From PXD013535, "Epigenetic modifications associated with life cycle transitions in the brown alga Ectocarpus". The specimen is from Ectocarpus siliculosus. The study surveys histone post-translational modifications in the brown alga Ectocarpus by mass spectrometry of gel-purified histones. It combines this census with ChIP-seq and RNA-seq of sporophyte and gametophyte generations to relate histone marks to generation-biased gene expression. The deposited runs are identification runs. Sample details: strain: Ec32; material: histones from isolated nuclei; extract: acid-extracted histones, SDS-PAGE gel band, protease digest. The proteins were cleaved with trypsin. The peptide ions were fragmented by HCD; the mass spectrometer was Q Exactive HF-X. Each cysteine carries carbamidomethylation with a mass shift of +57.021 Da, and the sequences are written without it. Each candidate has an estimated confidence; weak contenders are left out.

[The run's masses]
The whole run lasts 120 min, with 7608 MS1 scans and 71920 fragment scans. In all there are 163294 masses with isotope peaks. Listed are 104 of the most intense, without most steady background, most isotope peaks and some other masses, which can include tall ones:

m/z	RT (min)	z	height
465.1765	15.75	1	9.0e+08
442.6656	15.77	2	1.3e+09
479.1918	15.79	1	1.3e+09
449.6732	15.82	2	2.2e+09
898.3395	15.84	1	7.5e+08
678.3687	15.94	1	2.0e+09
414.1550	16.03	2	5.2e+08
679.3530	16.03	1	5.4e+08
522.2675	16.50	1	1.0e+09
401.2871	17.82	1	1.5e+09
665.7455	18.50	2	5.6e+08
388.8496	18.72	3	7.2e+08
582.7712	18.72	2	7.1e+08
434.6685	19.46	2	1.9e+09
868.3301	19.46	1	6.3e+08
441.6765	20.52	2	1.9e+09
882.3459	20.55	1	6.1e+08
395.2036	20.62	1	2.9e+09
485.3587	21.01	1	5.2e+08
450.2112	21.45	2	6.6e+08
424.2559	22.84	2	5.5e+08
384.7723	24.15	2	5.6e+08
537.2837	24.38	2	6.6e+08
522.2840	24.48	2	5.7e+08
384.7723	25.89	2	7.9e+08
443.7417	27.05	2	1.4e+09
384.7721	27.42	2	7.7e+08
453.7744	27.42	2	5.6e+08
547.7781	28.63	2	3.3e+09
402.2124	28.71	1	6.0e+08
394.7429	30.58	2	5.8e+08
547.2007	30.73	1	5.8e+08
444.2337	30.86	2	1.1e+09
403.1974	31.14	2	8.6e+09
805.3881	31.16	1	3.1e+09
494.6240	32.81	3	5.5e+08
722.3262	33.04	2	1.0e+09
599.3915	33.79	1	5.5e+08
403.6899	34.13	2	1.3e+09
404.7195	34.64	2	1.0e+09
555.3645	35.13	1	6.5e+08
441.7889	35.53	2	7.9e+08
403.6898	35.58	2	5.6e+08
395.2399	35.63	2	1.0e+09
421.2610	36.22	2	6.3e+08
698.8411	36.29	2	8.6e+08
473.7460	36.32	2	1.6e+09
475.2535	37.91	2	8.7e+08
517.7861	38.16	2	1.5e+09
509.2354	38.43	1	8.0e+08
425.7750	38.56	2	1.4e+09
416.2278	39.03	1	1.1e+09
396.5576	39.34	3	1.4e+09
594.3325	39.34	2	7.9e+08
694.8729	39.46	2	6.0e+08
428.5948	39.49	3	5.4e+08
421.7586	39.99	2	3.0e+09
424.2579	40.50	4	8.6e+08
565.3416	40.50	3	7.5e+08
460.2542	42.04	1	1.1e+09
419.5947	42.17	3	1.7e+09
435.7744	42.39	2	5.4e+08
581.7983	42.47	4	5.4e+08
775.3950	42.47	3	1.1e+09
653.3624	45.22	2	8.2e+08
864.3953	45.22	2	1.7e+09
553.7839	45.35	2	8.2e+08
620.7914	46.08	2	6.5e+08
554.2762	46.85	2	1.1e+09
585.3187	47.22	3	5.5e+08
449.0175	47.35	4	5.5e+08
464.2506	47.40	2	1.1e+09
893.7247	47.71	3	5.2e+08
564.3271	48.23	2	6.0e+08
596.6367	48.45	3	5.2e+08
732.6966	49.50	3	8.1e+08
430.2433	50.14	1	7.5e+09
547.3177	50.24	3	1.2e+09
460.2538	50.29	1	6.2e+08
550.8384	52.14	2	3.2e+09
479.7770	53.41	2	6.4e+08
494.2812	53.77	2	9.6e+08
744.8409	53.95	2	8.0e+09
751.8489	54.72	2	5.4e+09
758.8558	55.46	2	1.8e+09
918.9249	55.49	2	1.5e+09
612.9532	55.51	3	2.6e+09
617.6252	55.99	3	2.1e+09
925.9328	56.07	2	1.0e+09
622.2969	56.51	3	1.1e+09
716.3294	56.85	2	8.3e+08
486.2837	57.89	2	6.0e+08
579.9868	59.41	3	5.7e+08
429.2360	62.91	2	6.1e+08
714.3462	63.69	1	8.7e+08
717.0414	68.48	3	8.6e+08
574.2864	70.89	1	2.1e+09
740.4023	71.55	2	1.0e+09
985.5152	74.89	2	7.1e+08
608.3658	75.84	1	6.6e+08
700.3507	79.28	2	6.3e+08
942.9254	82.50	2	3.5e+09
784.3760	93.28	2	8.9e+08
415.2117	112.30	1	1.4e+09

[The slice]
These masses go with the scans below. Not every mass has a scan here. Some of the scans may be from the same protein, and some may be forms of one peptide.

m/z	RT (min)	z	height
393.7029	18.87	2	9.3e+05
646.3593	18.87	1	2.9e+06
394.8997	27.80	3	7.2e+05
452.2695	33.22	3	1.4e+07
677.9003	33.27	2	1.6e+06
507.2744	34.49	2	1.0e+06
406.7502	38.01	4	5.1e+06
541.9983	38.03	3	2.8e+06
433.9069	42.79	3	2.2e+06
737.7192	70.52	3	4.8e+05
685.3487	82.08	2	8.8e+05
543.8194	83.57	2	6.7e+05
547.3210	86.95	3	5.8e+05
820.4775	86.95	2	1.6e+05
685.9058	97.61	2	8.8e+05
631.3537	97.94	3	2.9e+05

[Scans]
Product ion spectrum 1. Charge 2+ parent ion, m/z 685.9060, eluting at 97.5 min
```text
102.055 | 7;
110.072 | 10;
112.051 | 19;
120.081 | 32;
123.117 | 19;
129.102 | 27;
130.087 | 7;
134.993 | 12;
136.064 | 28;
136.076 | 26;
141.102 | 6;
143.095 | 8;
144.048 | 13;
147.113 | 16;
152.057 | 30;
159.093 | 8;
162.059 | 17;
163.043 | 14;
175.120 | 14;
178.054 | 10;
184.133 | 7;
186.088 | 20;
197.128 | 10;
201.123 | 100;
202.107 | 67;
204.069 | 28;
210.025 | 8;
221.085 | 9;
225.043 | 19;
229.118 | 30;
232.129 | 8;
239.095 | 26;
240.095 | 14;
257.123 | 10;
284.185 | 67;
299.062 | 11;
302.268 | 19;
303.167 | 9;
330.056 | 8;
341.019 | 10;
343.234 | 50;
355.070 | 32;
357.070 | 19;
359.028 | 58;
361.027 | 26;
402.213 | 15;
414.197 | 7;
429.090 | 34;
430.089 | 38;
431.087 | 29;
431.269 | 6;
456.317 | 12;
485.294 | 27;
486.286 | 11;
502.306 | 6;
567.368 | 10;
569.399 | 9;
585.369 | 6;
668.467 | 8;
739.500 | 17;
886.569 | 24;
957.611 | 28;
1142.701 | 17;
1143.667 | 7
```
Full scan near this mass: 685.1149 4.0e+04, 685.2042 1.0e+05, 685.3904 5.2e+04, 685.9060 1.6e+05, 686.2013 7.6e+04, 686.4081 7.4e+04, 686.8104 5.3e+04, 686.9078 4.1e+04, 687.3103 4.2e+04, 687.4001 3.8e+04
Rank 1: DIGQAFAVLLPVK
Match confidence: very high, 99%
Competing matches: none
Protein: GMP synthase [glutamine-hydrolyzing] (GMPS, D7FZ84)
Peak identities: immonium F at 120.081 | y1-18 at 129.102 | y1-17 at 130.087 | y1 at 147.113 | a2 at 201.123 | b2 at 229.118 | int. GQA at 257.123 | y3 at 343.234 | b4 at 414.197 | y4 at 456.317 | y5 at 569.399 | y6 at 668.467 | y7 at 739.500 | y8 at 886.569 | y9 at 957.611 | y11 at 1142.701

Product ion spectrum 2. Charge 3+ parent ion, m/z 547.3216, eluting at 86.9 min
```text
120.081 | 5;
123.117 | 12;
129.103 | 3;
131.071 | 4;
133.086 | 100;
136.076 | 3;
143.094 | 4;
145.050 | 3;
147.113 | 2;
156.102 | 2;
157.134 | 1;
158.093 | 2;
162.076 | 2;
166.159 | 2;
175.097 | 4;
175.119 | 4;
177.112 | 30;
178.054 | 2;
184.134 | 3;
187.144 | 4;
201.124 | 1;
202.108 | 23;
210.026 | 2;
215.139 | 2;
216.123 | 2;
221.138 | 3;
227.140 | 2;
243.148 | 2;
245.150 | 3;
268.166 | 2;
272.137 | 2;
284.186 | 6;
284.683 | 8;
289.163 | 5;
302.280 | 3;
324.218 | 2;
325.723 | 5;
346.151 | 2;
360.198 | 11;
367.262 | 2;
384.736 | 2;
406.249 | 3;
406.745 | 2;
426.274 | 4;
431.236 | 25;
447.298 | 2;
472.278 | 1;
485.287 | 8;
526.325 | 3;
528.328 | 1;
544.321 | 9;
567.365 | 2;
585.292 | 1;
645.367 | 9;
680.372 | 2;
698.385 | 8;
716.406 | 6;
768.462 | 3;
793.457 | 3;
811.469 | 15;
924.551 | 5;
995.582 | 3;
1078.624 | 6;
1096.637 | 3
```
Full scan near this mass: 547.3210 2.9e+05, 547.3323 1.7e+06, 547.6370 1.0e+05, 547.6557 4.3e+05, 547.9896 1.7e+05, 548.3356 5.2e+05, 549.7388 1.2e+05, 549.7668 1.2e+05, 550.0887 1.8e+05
Rank 1: EALRDIILATIAAGGR
Match confidence: very high, 99%
Competing matches: none
Protein: Uncharacterized protein (Esi_0002_0203, D7FQ75)
Peak identities: y1-17 at 158.093 | y1 at 175.119 | y5^2+ at 216.123 | y3-17 at 272.137 | y3 at 289.163 | y4 at 360.198 | y5 at 431.236 | y11^2+ at 528.328 | y6 at 544.321 | y7 at 645.367 | b6-18 at 680.372 | b6 at 698.385 | y8 at 716.406 | b7-18 at 793.457 | b7 at 811.469 | b8 at 924.551 | b9 at 995.582 | b10-18 at 1078.624 | b10 at 1096.637

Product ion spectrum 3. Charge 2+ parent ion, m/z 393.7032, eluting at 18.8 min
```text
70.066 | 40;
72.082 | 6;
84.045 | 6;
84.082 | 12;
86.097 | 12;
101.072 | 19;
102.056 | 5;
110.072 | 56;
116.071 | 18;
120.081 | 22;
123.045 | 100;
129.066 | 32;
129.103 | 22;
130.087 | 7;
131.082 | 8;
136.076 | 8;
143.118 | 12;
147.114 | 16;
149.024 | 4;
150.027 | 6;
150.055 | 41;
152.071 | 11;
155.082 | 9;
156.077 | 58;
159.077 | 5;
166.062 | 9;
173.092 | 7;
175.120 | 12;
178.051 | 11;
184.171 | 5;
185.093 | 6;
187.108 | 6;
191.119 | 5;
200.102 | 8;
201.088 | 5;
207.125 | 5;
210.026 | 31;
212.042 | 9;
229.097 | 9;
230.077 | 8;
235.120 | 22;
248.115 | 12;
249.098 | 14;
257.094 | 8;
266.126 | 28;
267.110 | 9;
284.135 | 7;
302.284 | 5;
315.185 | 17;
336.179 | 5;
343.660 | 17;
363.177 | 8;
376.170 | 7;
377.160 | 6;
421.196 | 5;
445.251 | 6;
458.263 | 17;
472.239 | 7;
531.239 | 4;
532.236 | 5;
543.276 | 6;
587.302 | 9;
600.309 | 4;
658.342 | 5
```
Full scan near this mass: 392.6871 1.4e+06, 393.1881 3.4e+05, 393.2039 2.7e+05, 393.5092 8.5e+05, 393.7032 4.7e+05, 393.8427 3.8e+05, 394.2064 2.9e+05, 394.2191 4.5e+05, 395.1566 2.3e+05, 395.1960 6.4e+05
Rank 1: AGAEEK[+14.0157]AP
Match confidence: very high, 99%
Competing matches: none
Protein: proteasome endopeptidase complex (Esi_0028_0142, D8LK43)
Peak identities: immonium P at 70.066 | immonium E-18 at 84.045 | a2 at 101.072 | immonium E at 102.056 | y1 at 116.071 | b2 at 129.066 | y2 at 187.108 | b3 at 200.102 | y4 at 458.263 | y5 at 587.302 | y6 at 658.342

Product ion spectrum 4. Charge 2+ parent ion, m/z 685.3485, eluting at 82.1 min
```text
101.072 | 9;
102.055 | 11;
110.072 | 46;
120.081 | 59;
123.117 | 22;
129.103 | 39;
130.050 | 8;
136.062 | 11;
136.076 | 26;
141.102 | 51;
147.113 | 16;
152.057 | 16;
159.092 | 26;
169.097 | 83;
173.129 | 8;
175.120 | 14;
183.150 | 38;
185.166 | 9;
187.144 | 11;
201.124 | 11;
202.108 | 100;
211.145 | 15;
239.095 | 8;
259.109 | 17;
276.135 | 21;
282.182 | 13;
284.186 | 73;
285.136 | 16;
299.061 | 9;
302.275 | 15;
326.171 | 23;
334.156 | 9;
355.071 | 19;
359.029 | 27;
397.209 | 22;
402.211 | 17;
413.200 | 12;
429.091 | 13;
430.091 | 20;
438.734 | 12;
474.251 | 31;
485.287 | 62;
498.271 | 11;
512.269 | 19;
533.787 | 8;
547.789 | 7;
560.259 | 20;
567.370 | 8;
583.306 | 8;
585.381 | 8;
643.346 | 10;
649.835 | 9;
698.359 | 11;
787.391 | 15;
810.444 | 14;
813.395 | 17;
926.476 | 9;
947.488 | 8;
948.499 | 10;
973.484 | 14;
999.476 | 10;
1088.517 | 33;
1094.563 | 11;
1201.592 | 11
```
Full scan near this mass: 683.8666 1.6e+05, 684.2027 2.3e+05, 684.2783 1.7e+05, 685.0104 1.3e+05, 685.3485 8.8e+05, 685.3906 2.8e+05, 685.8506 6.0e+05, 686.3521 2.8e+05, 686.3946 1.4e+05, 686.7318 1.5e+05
Rank 1: APIDSVVQHFWA
Match confidence: very high, 99%
Competing matches: none
Protein: RING-type domain-containing protein (Esi_0471_0004, D7G2D9)
Peak identities: immonium Q at 101.072 | immonium H at 110.072 | immonium F at 120.081 | a2 at 141.102 | immonium W at 159.092 | b2 at 169.097 | y2 at 276.135 | b3 at 282.182 | int. PID at 326.171 | b4 at 397.209 | int. PIDS at 413.200 | b9^2+ at 474.251 | int. PIDSV at 512.269 | b10^2+ at 547.789 | y4 at 560.259 | b6 at 583.306 | y11^2+ at 649.835 | y6 at 787.391 | b8 at 810.444 | b9 at 947.488 | b9 isotope at 948.499 | y8 at 973.484 | y9 at 1088.517 | b10 at 1094.563 | y10 at 1201.592

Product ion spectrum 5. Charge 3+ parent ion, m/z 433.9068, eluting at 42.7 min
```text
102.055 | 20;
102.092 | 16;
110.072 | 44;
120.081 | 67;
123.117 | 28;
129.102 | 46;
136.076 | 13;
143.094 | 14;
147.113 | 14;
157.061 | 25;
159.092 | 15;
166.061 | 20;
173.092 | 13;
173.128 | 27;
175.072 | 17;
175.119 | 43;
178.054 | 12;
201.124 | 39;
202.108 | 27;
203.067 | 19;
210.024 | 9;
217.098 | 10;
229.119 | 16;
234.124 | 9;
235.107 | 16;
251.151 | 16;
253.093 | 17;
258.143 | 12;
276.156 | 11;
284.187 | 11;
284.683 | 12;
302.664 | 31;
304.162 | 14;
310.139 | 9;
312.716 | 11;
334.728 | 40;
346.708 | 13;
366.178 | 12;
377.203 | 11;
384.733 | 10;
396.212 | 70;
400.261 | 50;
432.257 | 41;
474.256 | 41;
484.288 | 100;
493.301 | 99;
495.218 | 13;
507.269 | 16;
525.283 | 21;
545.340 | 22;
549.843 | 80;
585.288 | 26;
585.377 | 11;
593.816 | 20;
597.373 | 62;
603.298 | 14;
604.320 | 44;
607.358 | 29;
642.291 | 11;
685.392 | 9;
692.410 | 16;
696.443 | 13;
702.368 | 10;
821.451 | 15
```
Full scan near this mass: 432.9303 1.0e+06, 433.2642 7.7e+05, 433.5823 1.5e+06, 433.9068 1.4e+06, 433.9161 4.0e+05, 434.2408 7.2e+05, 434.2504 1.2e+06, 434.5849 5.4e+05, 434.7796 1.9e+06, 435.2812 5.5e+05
Rank 1: IHDLEFLKER
Match confidence: very high, 99%
Competing matches: none
Protein: aspartate--tRNA ligase (ASPRS, D7FT77)
Peak identities: immonium E at 102.055 | immonium H at 110.072 | immonium F at 120.081 | y1 at 175.119 | b2 at 251.151 | y2 at 304.162 | y5^2+ at 346.708 | b3 at 366.178 | y9^3+ at 396.212 | y3 at 432.257 | int. HDLE at 495.218 | y8^2+ at 525.283 | y4 at 545.340 | y9^2+ at 593.816 | y5 at 692.410 | y6 at 821.451
Apparently also in the isolation window: RVLDIVEPTEK (3+, m/z 433.58): y1 at 147.113 | y2 at 276.156 | y3 at 377.203 | y4 at 474.256 | b4 at 484.288 | b5 at 597.373 | y5 at 603.298 | b6 at 696.443 | y6 at 702.368

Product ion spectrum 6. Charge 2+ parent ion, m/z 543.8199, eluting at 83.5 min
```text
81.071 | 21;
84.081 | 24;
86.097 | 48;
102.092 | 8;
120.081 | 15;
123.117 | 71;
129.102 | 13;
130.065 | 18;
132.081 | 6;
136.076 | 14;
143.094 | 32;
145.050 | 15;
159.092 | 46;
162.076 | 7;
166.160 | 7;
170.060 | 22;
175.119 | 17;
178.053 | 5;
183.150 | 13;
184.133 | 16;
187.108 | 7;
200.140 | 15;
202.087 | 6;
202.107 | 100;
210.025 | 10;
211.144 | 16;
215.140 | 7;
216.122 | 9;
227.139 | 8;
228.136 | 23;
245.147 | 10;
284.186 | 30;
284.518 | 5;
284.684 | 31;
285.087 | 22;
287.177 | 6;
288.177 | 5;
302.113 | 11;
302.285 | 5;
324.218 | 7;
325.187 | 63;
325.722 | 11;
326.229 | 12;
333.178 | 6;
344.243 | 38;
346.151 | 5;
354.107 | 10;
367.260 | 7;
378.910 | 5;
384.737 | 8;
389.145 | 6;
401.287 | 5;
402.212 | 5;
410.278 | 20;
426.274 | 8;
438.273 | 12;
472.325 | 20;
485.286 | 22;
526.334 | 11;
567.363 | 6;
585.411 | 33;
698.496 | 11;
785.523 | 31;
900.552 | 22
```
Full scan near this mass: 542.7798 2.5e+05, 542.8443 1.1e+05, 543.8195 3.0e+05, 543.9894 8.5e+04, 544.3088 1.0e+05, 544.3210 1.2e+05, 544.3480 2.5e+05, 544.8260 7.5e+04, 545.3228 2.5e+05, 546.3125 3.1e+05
Rank 1: WDSIIAILR
Match confidence: very high, 99%
Competing matches: none
Protein: Ribosomal protein S4 (rps4, E6ZEQ6)
Peak identities: immonium L/I at 86.097 | immonium W at 159.092 | y1 at 175.119 | b2 at 302.113 | b3 at 389.145 | y3 at 401.287 | y4 at 472.325 | y5 at 585.411 | y6 at 698.496 | y7 at 785.523 | y8 at 900.552

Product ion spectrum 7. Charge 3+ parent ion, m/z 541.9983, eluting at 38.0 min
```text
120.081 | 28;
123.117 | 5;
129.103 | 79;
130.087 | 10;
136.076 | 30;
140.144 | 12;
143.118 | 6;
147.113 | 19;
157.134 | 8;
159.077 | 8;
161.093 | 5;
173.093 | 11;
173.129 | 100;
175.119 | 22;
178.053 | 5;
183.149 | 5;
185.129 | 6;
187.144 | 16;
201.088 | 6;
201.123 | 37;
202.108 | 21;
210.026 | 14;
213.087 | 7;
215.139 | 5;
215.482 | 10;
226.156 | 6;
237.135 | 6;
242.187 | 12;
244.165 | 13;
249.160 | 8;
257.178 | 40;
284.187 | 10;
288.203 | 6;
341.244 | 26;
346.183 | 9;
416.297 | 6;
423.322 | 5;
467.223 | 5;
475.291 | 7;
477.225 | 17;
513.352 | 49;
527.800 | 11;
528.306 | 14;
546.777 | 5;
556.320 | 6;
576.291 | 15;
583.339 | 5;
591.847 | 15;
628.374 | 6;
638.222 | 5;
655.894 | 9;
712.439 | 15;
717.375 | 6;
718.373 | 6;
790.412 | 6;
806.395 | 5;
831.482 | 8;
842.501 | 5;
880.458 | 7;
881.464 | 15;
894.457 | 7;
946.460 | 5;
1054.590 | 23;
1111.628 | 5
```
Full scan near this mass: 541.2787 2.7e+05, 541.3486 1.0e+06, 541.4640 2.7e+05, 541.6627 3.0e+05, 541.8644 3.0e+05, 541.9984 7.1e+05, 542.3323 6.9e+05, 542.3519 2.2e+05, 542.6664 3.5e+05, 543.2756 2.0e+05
Rank 1: SILKKPDLTDPKLR
Match confidence: very high, 99%
Competing matches: none
Protein: Cytochrome b6-f complex subunit 4 (petD, D1J799)
Peak identities: a2 at 173.129 | y1 at 175.119 | b2 at 201.123 | y4^2+ at 257.178 | y2 at 288.203 | y3 at 416.297 | y12^3+ at 475.291 | y4 at 513.352 | y9^2+ at 527.800 | y9^2+ isotope at 528.306 | b10^2+ at 556.320 | y10-17^2+ at 583.339 | y10^2+ at 591.847 | y5 at 628.374 | y11^2+ at 655.894 | y12^2+ at 712.439 | y7 at 842.501 | y9 at 1054.590 | b10 at 1111.628

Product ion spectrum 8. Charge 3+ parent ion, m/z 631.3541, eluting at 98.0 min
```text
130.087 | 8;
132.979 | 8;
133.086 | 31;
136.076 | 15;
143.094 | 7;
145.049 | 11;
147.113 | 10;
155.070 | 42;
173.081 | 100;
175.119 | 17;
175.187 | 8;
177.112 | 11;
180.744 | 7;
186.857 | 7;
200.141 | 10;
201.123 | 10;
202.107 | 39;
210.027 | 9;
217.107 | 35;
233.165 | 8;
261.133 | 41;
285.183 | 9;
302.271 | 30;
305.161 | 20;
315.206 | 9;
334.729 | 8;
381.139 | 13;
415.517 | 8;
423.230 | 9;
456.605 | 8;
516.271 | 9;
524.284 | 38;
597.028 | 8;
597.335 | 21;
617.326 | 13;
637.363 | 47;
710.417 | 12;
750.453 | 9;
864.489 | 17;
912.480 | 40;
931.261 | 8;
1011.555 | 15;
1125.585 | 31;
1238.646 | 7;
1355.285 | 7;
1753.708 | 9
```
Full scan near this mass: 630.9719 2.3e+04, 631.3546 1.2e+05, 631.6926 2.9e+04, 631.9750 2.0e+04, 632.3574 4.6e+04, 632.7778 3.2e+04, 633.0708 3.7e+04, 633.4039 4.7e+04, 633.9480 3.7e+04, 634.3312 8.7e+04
Rank 1: no confident match

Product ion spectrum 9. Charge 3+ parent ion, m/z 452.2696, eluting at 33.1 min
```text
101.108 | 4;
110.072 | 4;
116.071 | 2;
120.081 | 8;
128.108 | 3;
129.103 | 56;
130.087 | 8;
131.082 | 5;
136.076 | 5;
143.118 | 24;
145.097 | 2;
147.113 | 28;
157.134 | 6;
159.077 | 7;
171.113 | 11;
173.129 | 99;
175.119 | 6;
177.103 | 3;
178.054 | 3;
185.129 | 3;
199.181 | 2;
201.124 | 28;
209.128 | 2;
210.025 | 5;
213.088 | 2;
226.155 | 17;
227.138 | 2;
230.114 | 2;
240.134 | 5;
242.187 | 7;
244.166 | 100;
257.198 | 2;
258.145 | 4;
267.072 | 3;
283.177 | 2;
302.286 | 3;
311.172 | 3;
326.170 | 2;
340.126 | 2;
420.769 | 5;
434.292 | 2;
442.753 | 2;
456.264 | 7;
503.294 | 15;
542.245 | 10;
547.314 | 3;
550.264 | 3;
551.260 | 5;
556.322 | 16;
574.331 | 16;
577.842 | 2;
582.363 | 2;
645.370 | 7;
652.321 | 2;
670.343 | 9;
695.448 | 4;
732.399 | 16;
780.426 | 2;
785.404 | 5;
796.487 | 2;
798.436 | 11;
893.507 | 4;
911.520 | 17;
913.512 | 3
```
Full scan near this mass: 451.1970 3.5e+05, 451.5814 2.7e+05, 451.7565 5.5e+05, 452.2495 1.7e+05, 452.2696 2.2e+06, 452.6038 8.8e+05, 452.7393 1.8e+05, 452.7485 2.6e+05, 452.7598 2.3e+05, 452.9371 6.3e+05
Relative to scan 7, the neutral mass is about 269.19 Da lighter. Shared peaks include that scan's b2 and b10^2+. Moved by the same mass, divided by the ion's charge: that scan's y3 to 147.113 (y1 here), y4 to 244.166 (y2 here), y9 to 785.404 (y7 here), y12^2+ to 577.842 (y10^2+ here).
Rank 1: SILKKPDLTDPK
Match confidence: high, 90%
Competing matches: none
Protein: Cytochrome b6-f complex subunit 4 (petD, D1J799)
Peak identities: immonium K at 101.108 | y1-18 at 129.103 | y1-17 at 130.087 | y1 at 147.113 | a2 at 173.129 | b2 at 201.124 | int. PD at 213.088 | y2-18 at 226.155 | y2-17 at 227.138 | int. LK at 242.187 | y2 at 244.166 | int. KK at 257.198 | int. PDL at 326.170 | int. PDLTD at 542.245 | b10-18^2+ at 547.314 | b10^2+ at 556.322 | y10^2+ at 577.842 | y6-18 at 670.343 | y7 at 785.404

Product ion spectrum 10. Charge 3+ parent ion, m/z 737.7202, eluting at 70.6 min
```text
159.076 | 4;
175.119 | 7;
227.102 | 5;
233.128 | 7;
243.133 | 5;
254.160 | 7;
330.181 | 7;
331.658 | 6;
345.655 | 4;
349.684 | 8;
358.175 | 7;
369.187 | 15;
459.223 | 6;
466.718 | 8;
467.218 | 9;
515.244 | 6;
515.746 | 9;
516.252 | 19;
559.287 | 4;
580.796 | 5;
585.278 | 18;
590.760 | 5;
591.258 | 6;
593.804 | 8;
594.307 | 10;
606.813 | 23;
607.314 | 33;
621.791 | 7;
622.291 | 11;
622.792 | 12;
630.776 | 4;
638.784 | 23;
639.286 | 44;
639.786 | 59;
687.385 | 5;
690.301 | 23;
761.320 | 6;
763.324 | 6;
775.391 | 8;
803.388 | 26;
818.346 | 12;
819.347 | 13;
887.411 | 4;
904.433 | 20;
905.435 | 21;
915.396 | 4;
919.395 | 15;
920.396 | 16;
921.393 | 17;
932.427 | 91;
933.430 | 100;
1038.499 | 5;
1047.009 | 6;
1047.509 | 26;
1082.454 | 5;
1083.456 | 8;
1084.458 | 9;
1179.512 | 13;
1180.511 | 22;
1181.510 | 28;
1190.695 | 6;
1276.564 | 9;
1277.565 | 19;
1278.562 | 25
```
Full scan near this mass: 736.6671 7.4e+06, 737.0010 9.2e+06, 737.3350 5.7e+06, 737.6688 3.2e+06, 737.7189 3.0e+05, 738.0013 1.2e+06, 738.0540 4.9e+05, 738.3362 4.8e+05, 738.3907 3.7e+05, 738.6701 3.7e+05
Rank 1: DAYSGSINNVYIVKPTGWVK
Match confidence: low, 60%
Competing matches: none
Protein: proteasome endopeptidase complex (Esi_0028_0142, D8LK43), if the peptide is right
Peak identities: a2 at 159.076 | y6 at 687.385 | y10 at 1190.695

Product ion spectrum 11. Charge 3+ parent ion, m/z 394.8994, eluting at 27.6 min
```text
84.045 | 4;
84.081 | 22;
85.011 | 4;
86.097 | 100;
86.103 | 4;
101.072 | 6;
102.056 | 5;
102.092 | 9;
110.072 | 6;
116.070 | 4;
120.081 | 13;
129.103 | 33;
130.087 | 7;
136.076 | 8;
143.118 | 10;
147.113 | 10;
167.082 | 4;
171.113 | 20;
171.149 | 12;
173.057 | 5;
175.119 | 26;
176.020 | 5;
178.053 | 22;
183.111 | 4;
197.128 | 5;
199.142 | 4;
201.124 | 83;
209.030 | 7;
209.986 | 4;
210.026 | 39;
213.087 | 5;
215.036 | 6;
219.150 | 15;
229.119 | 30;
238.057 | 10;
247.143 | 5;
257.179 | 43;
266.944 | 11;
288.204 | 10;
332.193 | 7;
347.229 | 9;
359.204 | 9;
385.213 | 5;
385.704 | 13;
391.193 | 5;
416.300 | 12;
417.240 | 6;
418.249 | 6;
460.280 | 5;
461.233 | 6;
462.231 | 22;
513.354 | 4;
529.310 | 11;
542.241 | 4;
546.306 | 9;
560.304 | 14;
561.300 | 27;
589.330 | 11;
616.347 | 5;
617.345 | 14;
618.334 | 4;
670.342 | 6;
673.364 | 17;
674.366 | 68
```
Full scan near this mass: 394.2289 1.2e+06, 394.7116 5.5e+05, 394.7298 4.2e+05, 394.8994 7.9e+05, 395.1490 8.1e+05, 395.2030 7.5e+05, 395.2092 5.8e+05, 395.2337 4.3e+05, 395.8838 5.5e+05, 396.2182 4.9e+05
Rank 1: KPDLTDPKLR
Match confidence: low, 45%
Competing matches: none
Protein: Cytochrome b6-f complex subunit 4 (petD, D1J799), if the peptide is right
Peak identities: immonium K-17 at 84.081 | immonium L/I at 86.097 | y1 at 175.119 | y4^2+ at 257.179 | y2 at 288.204 | y3 at 416.300 | y4 at 513.354 | b6 at 670.342

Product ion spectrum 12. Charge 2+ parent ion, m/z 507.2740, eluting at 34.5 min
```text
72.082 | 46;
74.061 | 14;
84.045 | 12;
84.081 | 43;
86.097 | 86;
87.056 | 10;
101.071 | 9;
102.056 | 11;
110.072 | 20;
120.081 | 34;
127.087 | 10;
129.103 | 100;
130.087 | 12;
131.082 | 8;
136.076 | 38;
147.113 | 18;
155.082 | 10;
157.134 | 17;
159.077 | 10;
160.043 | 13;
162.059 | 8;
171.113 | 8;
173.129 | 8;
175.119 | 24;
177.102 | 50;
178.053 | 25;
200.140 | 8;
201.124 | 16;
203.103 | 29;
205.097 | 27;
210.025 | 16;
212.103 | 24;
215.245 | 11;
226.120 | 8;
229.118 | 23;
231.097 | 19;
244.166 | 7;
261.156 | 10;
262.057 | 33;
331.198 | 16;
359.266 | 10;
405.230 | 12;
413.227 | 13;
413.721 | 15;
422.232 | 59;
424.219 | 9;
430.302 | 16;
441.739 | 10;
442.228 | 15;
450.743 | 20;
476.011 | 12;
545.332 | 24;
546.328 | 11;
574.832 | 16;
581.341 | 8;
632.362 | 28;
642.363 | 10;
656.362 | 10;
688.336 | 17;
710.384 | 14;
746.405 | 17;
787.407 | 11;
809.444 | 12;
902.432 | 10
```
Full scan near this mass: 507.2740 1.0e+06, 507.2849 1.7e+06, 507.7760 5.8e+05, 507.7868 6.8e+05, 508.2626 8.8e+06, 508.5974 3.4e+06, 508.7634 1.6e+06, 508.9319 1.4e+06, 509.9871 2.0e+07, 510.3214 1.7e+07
Rank 1: GFVEIHSPK
Match confidence: very high, 99%
Competing matches: none
Protein: aspartate--tRNA ligase (ASPRS, D7FT77)
Peak identities: immonium V at 72.082 | immonium E-18 at 84.045 | immonium K-17 at 84.081 | immonium L/I at 86.097 | immonium E at 102.056 | immonium H at 110.072 | immonium F at 120.081 | y1-18 at 129.103 | y1-17 at 130.087 | y1 at 147.113 | a2 at 177.102 | b2 at 205.097 | y4-17^2+ at 226.120 | y2 at 244.166 | y3 at 331.198 | y7^2+ at 405.230 | y5 at 581.341 | y6 at 710.384

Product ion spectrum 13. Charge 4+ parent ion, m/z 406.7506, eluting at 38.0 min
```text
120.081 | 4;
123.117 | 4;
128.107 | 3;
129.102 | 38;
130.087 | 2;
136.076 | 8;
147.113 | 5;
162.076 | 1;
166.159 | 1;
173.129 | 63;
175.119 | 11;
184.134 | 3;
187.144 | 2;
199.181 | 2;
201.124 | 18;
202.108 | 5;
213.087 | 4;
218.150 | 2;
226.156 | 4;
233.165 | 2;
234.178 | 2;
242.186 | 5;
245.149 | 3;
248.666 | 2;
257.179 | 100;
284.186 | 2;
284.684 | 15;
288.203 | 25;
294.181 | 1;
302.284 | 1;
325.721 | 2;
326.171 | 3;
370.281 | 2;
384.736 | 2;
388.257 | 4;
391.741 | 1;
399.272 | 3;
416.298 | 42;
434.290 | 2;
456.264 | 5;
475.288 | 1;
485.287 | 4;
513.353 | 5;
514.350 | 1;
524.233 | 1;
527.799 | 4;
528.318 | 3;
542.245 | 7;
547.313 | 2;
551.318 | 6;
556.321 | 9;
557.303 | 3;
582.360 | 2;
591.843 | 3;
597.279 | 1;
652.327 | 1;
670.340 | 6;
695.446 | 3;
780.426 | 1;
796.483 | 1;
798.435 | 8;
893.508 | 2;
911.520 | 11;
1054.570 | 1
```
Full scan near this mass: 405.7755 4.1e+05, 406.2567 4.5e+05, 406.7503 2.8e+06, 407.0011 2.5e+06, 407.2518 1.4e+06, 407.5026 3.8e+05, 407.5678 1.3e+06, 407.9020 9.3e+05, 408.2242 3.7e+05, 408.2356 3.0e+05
Same neutral mass as scan 7, in a different charge state and at about the same time. Shared peaks include scan 7's y1, y2, y3, y4, y4^2+, y9^2+, y10^2+ and y12^3+.
Rank 1: SILKKPDLTDPKLR
Match confidence: very high, 99%
Competing matches: none
Protein: Cytochrome b6-f complex subunit 4 (petD, D1J799)
Peak identities: a2 at 173.129 | y1 at 175.119 | b2 at 201.124 | int. PD at 213.087 | int. KP at 226.156 | int. LK at 242.186 | y4-17^2+ at 248.666 | y4^2+ at 257.179 | y2 at 288.203 | int. PDL at 326.171 | int. LKK at 370.281 | b7^2+ at 391.741 | y3-17 at 399.272 | y3 at 416.298 | y12^3+ at 475.288 | y4 at 513.353 | y9^2+ at 527.799 | int. PDLTD at 542.245 | b10-18^2+ at 547.313 | b10^2+ at 556.321 | y10^2+ at 591.843

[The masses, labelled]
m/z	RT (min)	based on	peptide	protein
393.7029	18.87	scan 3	AGAEEK[+14.0157]AP	proteasome endopeptidase complex (D8LK43)
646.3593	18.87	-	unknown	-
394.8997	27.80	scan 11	KPDLTDPKLR (only a guess)	petD, if the peptide is right
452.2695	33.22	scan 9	SILKKPDLTDPK	petD
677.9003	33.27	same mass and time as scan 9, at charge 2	SILKKPDLTDPK	petD
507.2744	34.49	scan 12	GFVEIHSPK	ASPRS
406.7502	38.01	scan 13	SILKKPDLTDPKLR	petD
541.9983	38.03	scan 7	SILKKPDLTDPKLR	petD
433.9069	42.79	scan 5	IHDLEFLKER	ASPRS
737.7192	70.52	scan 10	DAYSGSINNVYIVKPTGWVK (uncertain)	proteasome endopeptidase complex (D8LK43), if the peptide is right
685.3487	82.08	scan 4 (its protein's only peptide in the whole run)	APIDSVVQHFWA	RING-type domain-containing protein (D7G2D9) (rests on one peptide)
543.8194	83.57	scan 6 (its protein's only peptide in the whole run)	WDSIIAILR	rps4 (rests on one peptide)
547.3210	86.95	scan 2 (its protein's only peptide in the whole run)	EALRDIILATIAAGGR	Uncharacterized protein (D7FQ75) (rests on one peptide)
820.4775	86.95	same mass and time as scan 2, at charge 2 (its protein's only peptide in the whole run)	EALRDIILATIAAGGR	Uncharacterized protein (D7FQ75) (rests on one peptide)
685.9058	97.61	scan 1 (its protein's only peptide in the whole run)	DIGQAFAVLLPVK	GMPS (rests on one peptide)
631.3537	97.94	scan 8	unknown	-

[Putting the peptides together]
- Scans 5 and 12: 2 peptides of aspartate--tRNA ligase (ASPRS, D7FT77). These scans cover residues 326-334 and 545-554 of its 614 residues.
- Scans 7, 9 and 13: 2 peptides of Cytochrome b6-f complex subunit 4 (petD, D1J799). These scans cover residues 2-15 of its 160 residues. Scan 11 may belong here too.